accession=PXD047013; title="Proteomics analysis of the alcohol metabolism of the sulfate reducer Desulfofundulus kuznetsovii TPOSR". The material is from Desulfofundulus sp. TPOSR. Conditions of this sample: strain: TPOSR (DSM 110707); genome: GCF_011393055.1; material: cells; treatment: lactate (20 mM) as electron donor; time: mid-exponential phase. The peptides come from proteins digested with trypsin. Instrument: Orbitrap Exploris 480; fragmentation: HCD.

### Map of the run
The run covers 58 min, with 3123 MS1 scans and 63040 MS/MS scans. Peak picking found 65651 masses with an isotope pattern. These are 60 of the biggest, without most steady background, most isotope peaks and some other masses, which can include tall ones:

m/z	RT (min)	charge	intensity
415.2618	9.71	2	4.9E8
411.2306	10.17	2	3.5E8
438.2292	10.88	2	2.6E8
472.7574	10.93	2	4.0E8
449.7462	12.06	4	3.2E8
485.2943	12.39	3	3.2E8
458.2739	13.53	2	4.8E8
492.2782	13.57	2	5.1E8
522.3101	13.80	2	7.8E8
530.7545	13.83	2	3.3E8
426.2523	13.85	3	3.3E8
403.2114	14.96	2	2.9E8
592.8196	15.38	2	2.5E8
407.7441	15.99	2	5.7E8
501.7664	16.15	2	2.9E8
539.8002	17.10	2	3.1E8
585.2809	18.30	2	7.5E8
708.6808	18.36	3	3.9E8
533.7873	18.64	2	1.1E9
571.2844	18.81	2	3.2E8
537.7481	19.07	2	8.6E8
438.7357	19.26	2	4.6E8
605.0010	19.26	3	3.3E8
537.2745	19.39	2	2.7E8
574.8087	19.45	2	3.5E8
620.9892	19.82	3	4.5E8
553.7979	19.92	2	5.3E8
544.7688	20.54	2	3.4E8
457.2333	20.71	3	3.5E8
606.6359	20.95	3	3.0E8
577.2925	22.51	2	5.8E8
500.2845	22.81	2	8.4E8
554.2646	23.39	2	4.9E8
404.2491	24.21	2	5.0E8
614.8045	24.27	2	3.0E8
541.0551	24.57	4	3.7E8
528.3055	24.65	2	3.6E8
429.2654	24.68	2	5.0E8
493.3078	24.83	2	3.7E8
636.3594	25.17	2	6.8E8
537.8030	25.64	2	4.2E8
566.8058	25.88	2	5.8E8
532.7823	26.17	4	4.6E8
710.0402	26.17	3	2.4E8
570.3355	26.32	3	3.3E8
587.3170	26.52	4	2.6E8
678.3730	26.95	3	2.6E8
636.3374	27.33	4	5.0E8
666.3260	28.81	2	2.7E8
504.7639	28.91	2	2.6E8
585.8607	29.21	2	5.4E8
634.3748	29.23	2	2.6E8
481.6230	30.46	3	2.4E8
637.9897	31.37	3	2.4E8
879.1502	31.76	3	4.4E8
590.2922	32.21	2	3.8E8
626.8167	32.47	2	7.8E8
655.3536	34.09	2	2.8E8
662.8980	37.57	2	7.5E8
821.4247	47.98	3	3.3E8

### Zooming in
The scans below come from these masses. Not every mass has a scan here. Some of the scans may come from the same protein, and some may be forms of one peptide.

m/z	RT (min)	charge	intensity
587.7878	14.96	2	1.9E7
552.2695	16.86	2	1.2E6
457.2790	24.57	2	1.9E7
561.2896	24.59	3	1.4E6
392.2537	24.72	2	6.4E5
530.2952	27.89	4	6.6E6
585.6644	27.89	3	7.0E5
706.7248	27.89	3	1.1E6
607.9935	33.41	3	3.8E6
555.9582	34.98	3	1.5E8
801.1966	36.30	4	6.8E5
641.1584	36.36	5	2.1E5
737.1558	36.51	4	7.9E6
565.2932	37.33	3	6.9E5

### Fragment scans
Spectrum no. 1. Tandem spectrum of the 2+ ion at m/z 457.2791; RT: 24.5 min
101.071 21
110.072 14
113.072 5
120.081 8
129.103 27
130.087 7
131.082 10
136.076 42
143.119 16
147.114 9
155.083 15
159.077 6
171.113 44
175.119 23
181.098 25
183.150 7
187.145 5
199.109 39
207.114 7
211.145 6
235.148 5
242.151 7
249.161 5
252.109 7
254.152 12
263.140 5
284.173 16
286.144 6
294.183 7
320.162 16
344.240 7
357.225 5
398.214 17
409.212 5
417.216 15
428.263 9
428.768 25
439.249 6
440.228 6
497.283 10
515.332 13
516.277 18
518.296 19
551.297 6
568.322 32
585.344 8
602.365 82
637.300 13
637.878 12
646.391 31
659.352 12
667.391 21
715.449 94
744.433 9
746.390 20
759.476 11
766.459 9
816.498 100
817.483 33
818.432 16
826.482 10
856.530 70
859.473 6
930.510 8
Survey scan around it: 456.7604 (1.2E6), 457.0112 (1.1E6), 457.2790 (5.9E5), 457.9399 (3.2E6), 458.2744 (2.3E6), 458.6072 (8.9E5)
Ranking:
1. PTISQLVR (confidence 99%)
Peak labels: 101.071 imm. Q; 171.113 a2; 175.119 y1; 181.098 b2-H2O; 199.109 b2; 294.183 b3-H2O; 515.332 y4; 585.344 y5-NH3; 602.365 y5; 715.449 y6; 816.498 y7
Another precursor seems to contribute: ASLRYPEIQVVAVNHK/4 at m/z 456.76, with 147.114 y1; 159.077 b2; 284.173 y2; 398.214 y3; 428.263 b4; 497.283 y4; 568.322 y5; 667.391 y6; 766.459 y7; 930.510 b8

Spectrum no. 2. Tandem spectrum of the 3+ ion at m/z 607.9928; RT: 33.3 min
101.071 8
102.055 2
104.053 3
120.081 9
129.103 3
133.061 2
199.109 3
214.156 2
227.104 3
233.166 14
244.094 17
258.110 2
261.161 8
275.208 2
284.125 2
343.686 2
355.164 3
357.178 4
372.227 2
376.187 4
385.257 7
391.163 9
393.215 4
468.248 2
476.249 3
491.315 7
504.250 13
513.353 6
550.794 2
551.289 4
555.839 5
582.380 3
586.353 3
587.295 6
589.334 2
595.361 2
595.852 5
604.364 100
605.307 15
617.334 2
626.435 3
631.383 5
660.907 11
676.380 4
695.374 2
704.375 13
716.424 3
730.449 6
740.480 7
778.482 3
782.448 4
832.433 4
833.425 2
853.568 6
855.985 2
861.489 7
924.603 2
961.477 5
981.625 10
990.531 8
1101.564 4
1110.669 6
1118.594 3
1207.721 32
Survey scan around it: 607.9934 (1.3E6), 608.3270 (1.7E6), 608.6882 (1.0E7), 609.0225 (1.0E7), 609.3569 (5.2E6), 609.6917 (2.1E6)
Ranking:
1. RFAETVQEMVNELKK (confidence 99%)
Peak labels: 101.071 imm. Q; 102.055 imm. E; 104.053 imm. M; 120.081 imm. F; 129.103 y1-H2O; 275.208 y2; 343.686 b6-H2O++; 357.178 int VQE; 550.794 y9-H2O++; 551.289 y9-NH3++; 587.295 b5-H2O; 605.307 b5; 631.383 y5; 676.380 a6; 704.375 b6; 730.449 y6; 832.433 b7; 833.425 y14++; 861.489 y7; 961.477 b8; 990.531 y8; 1101.564 y9-NH3; 1118.594 y9
Another precursor seems to contribute: IFDQIPEGALNIKPIR/3 at m/z 608.69, with 261.161 b2; 376.187 b3; 385.257 y3; 504.250 b4; 513.353 y4; 617.334 b5; 626.435 y5; 740.480 y6; 853.568 y7; 924.603 y8; 981.625 y9; 1110.669 y10; 1207.721 y11

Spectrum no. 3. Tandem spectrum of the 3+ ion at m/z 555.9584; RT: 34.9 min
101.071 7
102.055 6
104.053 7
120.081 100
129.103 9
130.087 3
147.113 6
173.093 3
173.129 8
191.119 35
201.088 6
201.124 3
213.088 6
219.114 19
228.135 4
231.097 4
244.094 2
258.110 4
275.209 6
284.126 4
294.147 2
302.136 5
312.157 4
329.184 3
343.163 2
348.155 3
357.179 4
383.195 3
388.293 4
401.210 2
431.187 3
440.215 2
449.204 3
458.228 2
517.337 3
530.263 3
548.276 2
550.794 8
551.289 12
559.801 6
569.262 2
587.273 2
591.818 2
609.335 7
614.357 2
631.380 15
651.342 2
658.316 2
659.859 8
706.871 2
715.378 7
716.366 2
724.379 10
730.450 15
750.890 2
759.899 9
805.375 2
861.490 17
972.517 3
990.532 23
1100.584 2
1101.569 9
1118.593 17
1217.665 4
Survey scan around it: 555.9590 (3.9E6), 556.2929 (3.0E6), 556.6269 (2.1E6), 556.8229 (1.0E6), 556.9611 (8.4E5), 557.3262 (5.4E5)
Relative to scan 2, this peptide measures about 156.10 Da lighter. Recurring here: scan 2's y2, y5, y6, y7, y8 and y9. Shifted by that mass: scan 2's b5 to 449.204 (b4 here), b6 to 548.276 (b5 here), b8 to 805.375 (b7 here).
Ranking:
1. FAETVQEMVNELKK (confidence 99%)
Peak labels: 101.071 imm. Q; 102.055 imm. E; 104.053 imm. M; 120.081 imm. F; 129.103 y1-H2O; 130.087 y1-NH3; 147.113 y1; 173.093 int AE-CO; 173.129 int TV-CO; 191.119 a2; 201.088 int AE; 201.124 int TV; 213.088 int ET-H2O; 219.114 b2; 228.135 int VQ; 231.097 int ET; 244.094 int NE; 258.110 int QE; 275.209 y2; 284.126 int AET-H2O; 302.136 int AET; 329.184 int TVQ; 343.163 int VNE; 348.155 b3; 357.179 int VQE; 388.293 y3; 449.204 b4; 458.228 int ETVQ; 517.337 y4; 530.263 b5-H2O; 548.276 b5; 550.794 y9-H2O++; 551.289 y9-NH3++; 559.801 y9++; 609.335 y10++; 614.357 y5-NH3; 631.380 y5; 651.342 y11-NH3++; 658.316 b6-H2O; 659.859 y11++; 715.378 y12-H2O++; 724.379 y12++; 730.450 y6; 750.890 y13-H2O++; 759.899 y13++; 805.375 b7; 861.490 y7; 972.517 y8-H2O; 990.532 y8; 1100.584 y9-H2O; 1101.569 y9-NH3; 1118.593 y9; 1217.665 y10

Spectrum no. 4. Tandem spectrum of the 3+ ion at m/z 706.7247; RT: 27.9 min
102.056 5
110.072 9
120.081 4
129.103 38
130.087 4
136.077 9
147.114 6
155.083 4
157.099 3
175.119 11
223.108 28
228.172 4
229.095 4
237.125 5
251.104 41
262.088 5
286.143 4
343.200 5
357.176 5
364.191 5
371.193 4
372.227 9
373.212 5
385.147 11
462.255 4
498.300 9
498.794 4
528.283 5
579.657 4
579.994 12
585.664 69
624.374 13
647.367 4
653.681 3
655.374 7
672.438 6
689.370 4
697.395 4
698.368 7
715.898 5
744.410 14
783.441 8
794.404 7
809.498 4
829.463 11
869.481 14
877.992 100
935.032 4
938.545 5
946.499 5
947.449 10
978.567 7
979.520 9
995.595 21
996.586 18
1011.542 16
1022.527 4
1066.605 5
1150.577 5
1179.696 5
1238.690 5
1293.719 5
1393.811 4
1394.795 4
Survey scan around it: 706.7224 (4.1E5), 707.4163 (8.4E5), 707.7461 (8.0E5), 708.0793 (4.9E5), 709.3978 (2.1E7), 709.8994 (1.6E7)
Ranking:
1. SYIPGIGHNLQEHSVVLVR (confidence 99%)
Peak labels: 102.056 imm. E; 110.072 imm. H; 136.077 imm. Y; 155.083 int PG; 175.119 y1; 223.108 a2; 251.104 b2; 364.191 b3; 371.193 int LQE; 585.664 y16+++; 647.367 y11++; 672.438 y6; 715.898 y12++; 744.410 y13++; 809.498 y7; 829.463 y15++; 869.481 y16-NH3++; 877.992 y16++; 938.545 y8; 1066.605 y9; 1179.696 y10; 1293.719 y11

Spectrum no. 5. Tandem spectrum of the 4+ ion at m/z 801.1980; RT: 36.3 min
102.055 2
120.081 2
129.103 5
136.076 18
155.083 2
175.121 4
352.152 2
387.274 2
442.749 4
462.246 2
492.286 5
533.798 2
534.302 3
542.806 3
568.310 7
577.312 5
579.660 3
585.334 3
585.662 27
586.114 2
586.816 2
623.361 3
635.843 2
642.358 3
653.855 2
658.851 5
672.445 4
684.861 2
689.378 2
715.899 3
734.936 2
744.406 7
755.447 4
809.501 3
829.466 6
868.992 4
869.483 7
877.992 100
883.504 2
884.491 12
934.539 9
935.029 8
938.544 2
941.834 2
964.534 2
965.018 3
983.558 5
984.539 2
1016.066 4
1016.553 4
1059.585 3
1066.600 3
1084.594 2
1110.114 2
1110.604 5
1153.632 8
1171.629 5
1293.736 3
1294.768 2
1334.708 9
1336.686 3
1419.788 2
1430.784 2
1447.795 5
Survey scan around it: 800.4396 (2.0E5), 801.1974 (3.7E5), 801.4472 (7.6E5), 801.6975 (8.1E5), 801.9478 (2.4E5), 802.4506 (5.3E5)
Against scan 4, the neutral mass is about 1083.61 Da heavier. Recurring here: that scan's y8, y9, y11, y12++, y13++, y15++, y16++ and y16+++. Moved by the same mass: scan 4's b2 to 1334.708 (b12 here), b3 to 1447.795 (b13 here).
Ranking:
1. VRLTN[Deamidated]GIEVTSYIPGIGHNLQEHSVVLVR (confidence 95%)
Peak labels: 102.055 imm. E; 120.081 b2-NH3++; 136.076 imm. Y; 155.083 int PG; 175.121 y1; 352.152 int TSY; 387.274 y3; 442.749 b8++; 462.246 int PGIGH; 492.286 b9++; 533.798 y9++; 534.302 y14+++; 542.806 b10++; 568.310 b5-NH3; 577.312 b11-H2O++; 585.334 b5; 585.662 y16+++; 623.361 y17+++; 642.358 b6; 658.851 b12-H2O++; 672.445 y6; 715.899 y12++; 744.406 y13++; 755.447 b7; 809.501 y7; 829.466 y15++; 868.992 y16-H2O++; 869.483 y16-NH3++; 877.992 y16++; 884.491 b8; 934.539 y17++; 938.544 y8; 983.558 b9; 1016.066 y18++; 1059.585 y19++; 1066.600 y9; 1084.594 b10; 1110.114 y20++; 1153.632 b11-H2O; 1171.629 b11; 1293.736 y11; 1334.708 b12; 1419.788 a13; 1430.784 y12; 1447.795 b13

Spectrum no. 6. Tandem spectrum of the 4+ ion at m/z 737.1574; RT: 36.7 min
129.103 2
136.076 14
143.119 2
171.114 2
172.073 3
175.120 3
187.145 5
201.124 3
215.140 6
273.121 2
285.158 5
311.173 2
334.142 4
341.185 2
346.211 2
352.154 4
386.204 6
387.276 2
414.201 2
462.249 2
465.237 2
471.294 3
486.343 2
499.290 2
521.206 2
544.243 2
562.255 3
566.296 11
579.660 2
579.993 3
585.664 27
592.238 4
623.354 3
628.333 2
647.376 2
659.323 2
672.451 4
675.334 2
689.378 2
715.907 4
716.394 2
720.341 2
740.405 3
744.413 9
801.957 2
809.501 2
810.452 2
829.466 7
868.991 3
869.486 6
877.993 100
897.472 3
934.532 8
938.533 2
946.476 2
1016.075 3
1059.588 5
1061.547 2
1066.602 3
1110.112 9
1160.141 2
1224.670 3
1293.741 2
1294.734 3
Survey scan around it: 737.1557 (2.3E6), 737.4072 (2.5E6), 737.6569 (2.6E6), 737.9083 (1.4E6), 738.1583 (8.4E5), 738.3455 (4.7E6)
Relative to scan 4, this peptide measures about 827.45 Da heavier. Recurring here: that scan's y9, y11, y11++, y12++, y13++, y15++, y16++ and y16+++.
Ranking:
1. LTNGIEVTSYIPGIGHNLQEHSVVLVR (confidence 99%)
Peak labels: 136.076 imm. Y; 143.119 int GI-CO; 171.114 int GI; 172.073 int NG; 175.120 y1; 187.145 a2; 201.124 int VT; 215.140 b2; 273.121 int TNG; 285.158 int NGI; 311.173 b3-H2O; 334.142 int TSY-H2O; 352.154 int TSY; 386.204 b4; 387.276 y3; 414.201 int NGIE; 462.249 int PGIGH; 465.237 int TSYI; 471.294 a5; 486.343 y4; 499.290 b5; 585.664 y16+++; 623.354 y17+++; 628.333 b6; 647.376 y11++; 672.451 y6; 715.907 y12++; 740.405 y20+++; 744.413 y13++; 809.501 y7; 810.452 b8-H2O; 829.466 y15++; 868.991 y16-H2O++; 869.486 y16-NH3++; 877.993 y16++; 897.472 b9-H2O; 934.532 y17++; 938.533 y8; 1016.075 y18++; 1059.588 y19++; 1066.602 y9; 1110.112 y20++; 1293.741 y11; 1294.734 y11 iso1

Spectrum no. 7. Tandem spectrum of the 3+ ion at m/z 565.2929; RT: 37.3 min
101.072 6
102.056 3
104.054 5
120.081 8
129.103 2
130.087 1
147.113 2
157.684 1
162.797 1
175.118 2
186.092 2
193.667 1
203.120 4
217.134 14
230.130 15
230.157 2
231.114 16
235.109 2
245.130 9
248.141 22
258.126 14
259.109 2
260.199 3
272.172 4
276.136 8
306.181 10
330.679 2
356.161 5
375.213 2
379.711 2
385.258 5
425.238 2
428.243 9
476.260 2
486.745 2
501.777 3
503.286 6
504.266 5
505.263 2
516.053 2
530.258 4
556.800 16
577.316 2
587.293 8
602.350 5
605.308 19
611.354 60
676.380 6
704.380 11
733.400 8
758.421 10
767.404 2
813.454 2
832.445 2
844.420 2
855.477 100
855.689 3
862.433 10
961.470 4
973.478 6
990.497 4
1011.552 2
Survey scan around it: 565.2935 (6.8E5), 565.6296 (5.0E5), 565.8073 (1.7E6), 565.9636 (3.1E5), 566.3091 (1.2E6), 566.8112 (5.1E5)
Relative to scan 2, the neutral mass is about 128.10 Da lighter. Recurring here: scan 2's b5, b6, b7 and b8. Moved by the same mass: scan 2's y2 to 147.113 (y1 here), y5 to 503.286 (y4 here), y6 to 602.350 (y5 here), y7 to 733.400 (y6 here), y8 to 862.433 (y7 here).
Ranking:
1. RFAETVQEMVNELK (confidence 99%)
Peak labels: 101.072 imm. Q; 102.056 imm. E; 104.054 imm. M; 120.081 imm. F; 129.103 y1-H2O; 130.087 y1-NH3; 147.113 y1; 260.199 y2; 375.213 b3; 486.745 y8-H2O++; 503.286 y4; 504.266 b4; 577.316 a5; 587.293 b5-H2O; 602.350 y5; 605.308 b5; 676.380 a6; 704.380 b6; 733.400 y6; 832.445 b7; 844.420 y7-H2O; 862.433 y7; 961.470 b8; 973.478 y8-NH3; 990.497 y8

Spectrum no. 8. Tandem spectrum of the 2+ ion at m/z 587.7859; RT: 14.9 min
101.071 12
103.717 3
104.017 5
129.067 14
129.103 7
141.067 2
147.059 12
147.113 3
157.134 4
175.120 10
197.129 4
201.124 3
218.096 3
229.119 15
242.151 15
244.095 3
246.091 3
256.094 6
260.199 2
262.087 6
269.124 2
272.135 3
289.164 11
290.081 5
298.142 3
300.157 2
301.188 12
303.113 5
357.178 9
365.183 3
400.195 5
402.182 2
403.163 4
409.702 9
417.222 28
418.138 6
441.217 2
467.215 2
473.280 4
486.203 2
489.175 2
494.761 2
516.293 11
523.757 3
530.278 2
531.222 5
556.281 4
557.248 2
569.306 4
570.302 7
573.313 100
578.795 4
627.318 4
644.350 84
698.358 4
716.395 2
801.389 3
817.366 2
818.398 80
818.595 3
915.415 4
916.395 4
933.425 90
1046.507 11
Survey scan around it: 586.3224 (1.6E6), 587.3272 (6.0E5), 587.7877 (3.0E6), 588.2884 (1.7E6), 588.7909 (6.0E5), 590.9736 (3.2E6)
Ranking:
1. GALDC[Propionamide]AGVQNR (confidence 99%)
Peak labels: 101.071 a2; 129.067 b2; 175.120 y1; 201.124 int LD-CO; 218.096 int C[Propionamide]A-CO; 229.119 int LD; 242.151 b3; 246.091 int C[Propionamide]A; 262.087 int DC[Propionamide]-CO; 272.135 y2-NH3; 289.164 y2; 290.081 int DC[Propionamide]; 300.157 int ALD; 303.113 int C[Propionamide]AG; 357.178 b4; 400.195 y3-NH3; 402.182 int C[Propionamide]AGV; 403.163 int LDC[Propionamide]; 409.702 y7++; 417.222 y3; 418.138 int DC[Propionamide]AG; 467.215 y8++; 516.293 y4; 523.757 y9++; 531.222 b5; 556.281 y5-NH3; 573.313 y5; 627.318 y6-NH3; 644.350 y6; 818.398 y7; 915.415 y8-H2O; 916.395 y8-NH3; 933.425 y8; 1046.507 y9

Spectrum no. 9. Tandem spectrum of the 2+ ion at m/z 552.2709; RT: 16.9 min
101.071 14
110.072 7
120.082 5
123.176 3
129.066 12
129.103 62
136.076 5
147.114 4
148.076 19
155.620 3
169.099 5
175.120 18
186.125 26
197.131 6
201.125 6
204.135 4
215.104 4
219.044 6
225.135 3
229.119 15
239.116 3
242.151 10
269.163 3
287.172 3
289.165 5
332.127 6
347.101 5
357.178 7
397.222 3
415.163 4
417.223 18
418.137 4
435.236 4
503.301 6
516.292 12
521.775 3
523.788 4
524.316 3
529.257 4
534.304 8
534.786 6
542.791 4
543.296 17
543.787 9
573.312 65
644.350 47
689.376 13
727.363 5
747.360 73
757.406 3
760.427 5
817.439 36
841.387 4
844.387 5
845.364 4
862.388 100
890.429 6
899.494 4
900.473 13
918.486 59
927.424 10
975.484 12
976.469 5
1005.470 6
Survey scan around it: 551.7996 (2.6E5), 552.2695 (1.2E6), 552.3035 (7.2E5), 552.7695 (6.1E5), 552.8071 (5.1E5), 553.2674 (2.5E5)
Compared with scan 8, this peptide measures about 71.03 Da lighter. Recurring here: that scan's b3, b4, y1, y2, y3, y4, y5 and y6. Shifted by that mass: that scan's y7 to 747.360, y8 to 862.388.
Ranking:
1. GALDCAGVQNR (confidence 99%)
Peak labels: 101.071 a2; 129.066 b2; 175.120 y1; 201.125 int LD-CO; 219.044 int DC; 229.119 int LD; 242.151 b3; 289.165 y2; 332.127 int LDC; 347.101 int DCAG; 357.178 b4; 417.223 y3; 516.292 y4; 573.312 y5; 644.350 y6; 747.360 y7; 845.364 y8-NH3; 862.388 y8

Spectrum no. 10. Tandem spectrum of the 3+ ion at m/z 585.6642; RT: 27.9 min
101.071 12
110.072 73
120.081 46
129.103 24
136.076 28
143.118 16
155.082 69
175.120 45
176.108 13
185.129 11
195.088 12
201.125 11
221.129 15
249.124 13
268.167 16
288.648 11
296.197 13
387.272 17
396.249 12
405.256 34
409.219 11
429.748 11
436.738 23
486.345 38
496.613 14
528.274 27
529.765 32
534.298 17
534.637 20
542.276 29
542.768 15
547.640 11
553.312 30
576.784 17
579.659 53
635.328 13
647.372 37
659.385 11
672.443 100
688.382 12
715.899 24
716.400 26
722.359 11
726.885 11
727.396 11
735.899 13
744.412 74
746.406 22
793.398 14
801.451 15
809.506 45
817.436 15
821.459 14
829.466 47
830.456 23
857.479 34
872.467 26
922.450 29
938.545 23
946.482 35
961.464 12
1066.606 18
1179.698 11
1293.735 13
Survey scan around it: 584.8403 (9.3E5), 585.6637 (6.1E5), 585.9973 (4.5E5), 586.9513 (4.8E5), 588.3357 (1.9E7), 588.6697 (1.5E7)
Compared with scan 4, the neutral mass is about 363.18 Da lighter. The two peak together, so the shorter may have broken off the longer in the ion source. The peaks in common include scan 4's y8, y9, y10, y11, y11++, y12++, y13++ and y15++.
Ranking:
1. PGIGHNLQEHSVVLVR (confidence 99%)
Peak labels: 101.071 imm. Q; 110.072 imm. H; 155.082 b2; 175.120 y1; 195.088 int GH; 268.167 b3; 288.648 b6++; 387.272 y3; 396.249 y7-H2O++; 405.256 y7++; 409.219 b8++; 486.345 y4; 496.613 y13+++; 542.276 b10++; 553.312 y15+++; 576.784 b11-H2O++; 579.659 p-H2O+++; 635.328 b12++; 647.372 y11++; 672.443 y6; 715.899 y12++; 716.400 y12++ iso1; 735.899 y13-NH3++; 744.412 y13++; 809.506 y7; 817.436 b8; 829.466 y15++; 938.545 y8; 946.482 b9; 1066.606 y9; 1179.698 y10; 1293.735 y11

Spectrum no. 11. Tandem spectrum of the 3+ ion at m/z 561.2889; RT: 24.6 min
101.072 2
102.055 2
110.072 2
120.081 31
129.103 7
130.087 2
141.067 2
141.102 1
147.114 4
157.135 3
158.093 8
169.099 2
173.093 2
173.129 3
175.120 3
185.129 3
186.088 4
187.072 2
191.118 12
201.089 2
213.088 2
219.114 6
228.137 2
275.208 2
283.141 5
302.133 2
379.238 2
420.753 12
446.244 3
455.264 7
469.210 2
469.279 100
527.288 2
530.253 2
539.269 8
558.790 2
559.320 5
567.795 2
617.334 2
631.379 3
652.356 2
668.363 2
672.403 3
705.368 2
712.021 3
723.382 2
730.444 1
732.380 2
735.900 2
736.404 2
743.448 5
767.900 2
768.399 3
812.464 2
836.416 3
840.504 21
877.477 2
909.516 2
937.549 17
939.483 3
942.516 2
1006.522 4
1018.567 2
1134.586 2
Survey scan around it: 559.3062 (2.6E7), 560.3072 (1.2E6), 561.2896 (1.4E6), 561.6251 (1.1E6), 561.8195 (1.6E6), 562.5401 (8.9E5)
Relative to scan 3, the neutral mass is about 15.99 Da heavier. Recurring here: that scan's b2, y1, y2, y5 and y6. Shifted by that mass, divided by the ion's charge: that scan's y7 to 877.477, y8 to 1006.522, y9 to 1134.586, y9++ to 567.795, y10++ to 617.334.
Ranking:
1. FAETVQEM[Oxidation]VNELKK (confidence 99%)
Peak labels: 101.072 imm. Q; 102.055 imm. E; 120.081 imm. F; 129.103 y1-H2O; 130.087 y1-NH3; 147.114 y1; 191.118 a2; 219.114 b2; 275.208 y2; 530.253 b5-H2O; 558.790 y9-H2O++; 567.795 y9++; 617.334 y10++; 631.379 y5; 723.382 y12-H2O++; 730.444 y6; 732.380 y12++; 735.900 y13-CH4SO++; 736.404 y13-CH4SO++ iso1; 767.900 y13++; 768.399 y13++ iso1; 877.477 y7; 1006.522 y8; 1134.586 y9
Another precursor seems to contribute: NAPPALLEAAR/2 at m/z 561.82, with 175.120 y1; 186.088 b2; 283.141 b3; 559.320 y5; 672.403 y6; 743.448 y7; 937.549 y9

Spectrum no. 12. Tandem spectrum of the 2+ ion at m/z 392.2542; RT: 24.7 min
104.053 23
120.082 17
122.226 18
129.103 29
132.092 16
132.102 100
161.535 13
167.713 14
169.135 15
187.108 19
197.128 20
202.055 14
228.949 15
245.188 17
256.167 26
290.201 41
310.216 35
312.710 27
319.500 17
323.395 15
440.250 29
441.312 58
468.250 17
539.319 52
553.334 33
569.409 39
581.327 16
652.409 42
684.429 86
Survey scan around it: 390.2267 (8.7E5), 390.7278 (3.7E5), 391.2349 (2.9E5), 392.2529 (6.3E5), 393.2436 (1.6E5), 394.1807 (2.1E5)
Ranking:
1. VDPVLIK (confidence 60%)
Peak labels: 129.103 y1-H2O; 187.108 a2; 569.409 y5; 684.429 y6

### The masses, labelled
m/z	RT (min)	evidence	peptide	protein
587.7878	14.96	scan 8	GALDC[Propionamide]AGVQNR	rpsL
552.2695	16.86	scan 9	GALDCAGVQNR	rpsL
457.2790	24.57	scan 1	PTISQLVR	rpsL
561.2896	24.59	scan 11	FAETVQEM[Oxidation]VNELKK	F420-non-reducing hydrogenase iron-sulfur subunit (A0A1M6DTT7)
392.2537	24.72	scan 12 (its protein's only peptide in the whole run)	VDPVLIK (uncertain)	Type II secretion system protein GspE (A0A6N7IRM5), if the peptide is right (rests on one peptide)
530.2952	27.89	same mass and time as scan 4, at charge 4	SYIPGIGHNLQEHSVVLVR	rpsL
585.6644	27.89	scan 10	PGIGHNLQEHSVVLVR	rpsL
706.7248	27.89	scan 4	SYIPGIGHNLQEHSVVLVR	rpsL
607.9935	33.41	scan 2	RFAETVQEMVNELKK	F420-non-reducing hydrogenase iron-sulfur subunit (A0A1M6DTT7)
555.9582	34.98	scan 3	FAETVQEMVNELKK	F420-non-reducing hydrogenase iron-sulfur subunit (A0A1M6DTT7)
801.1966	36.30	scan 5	VRLTN[Deamidated]GIEVTSYIPGIGHNLQEHSVVLVR	rpsL
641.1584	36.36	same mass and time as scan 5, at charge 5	VRLTN[Deamidated]GIEVTSYIPGIGHNLQEHSVVLVR	rpsL
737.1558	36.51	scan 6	LTNGIEVTSYIPGIGHNLQEHSVVLVR	rpsL
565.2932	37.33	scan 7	RFAETVQEMVNELK	F420-non-reducing hydrogenase iron-sulfur subunit (A0A1M6DTT7)

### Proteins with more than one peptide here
- Scans 1, 4, 5, 6, 8, 9 and 10: 6 peptides of Small ribosomal subunit protein uS12 (rpsL, A0A1M6LZD3, Desulfofundulus thermosubterraneus). These scans cover residues 2-9, 55-83 and 100-110 of its 124 residues.
- Scans 2, 3, 7 and 11: 3 peptides of F420-non-reducing hydrogenase iron-sulfur subunit (SAMN02745219_00996, A0A1M6DTT7, Desulfofundulus thermosubterraneus). These scans cover residues 13-27 of its 39 residues.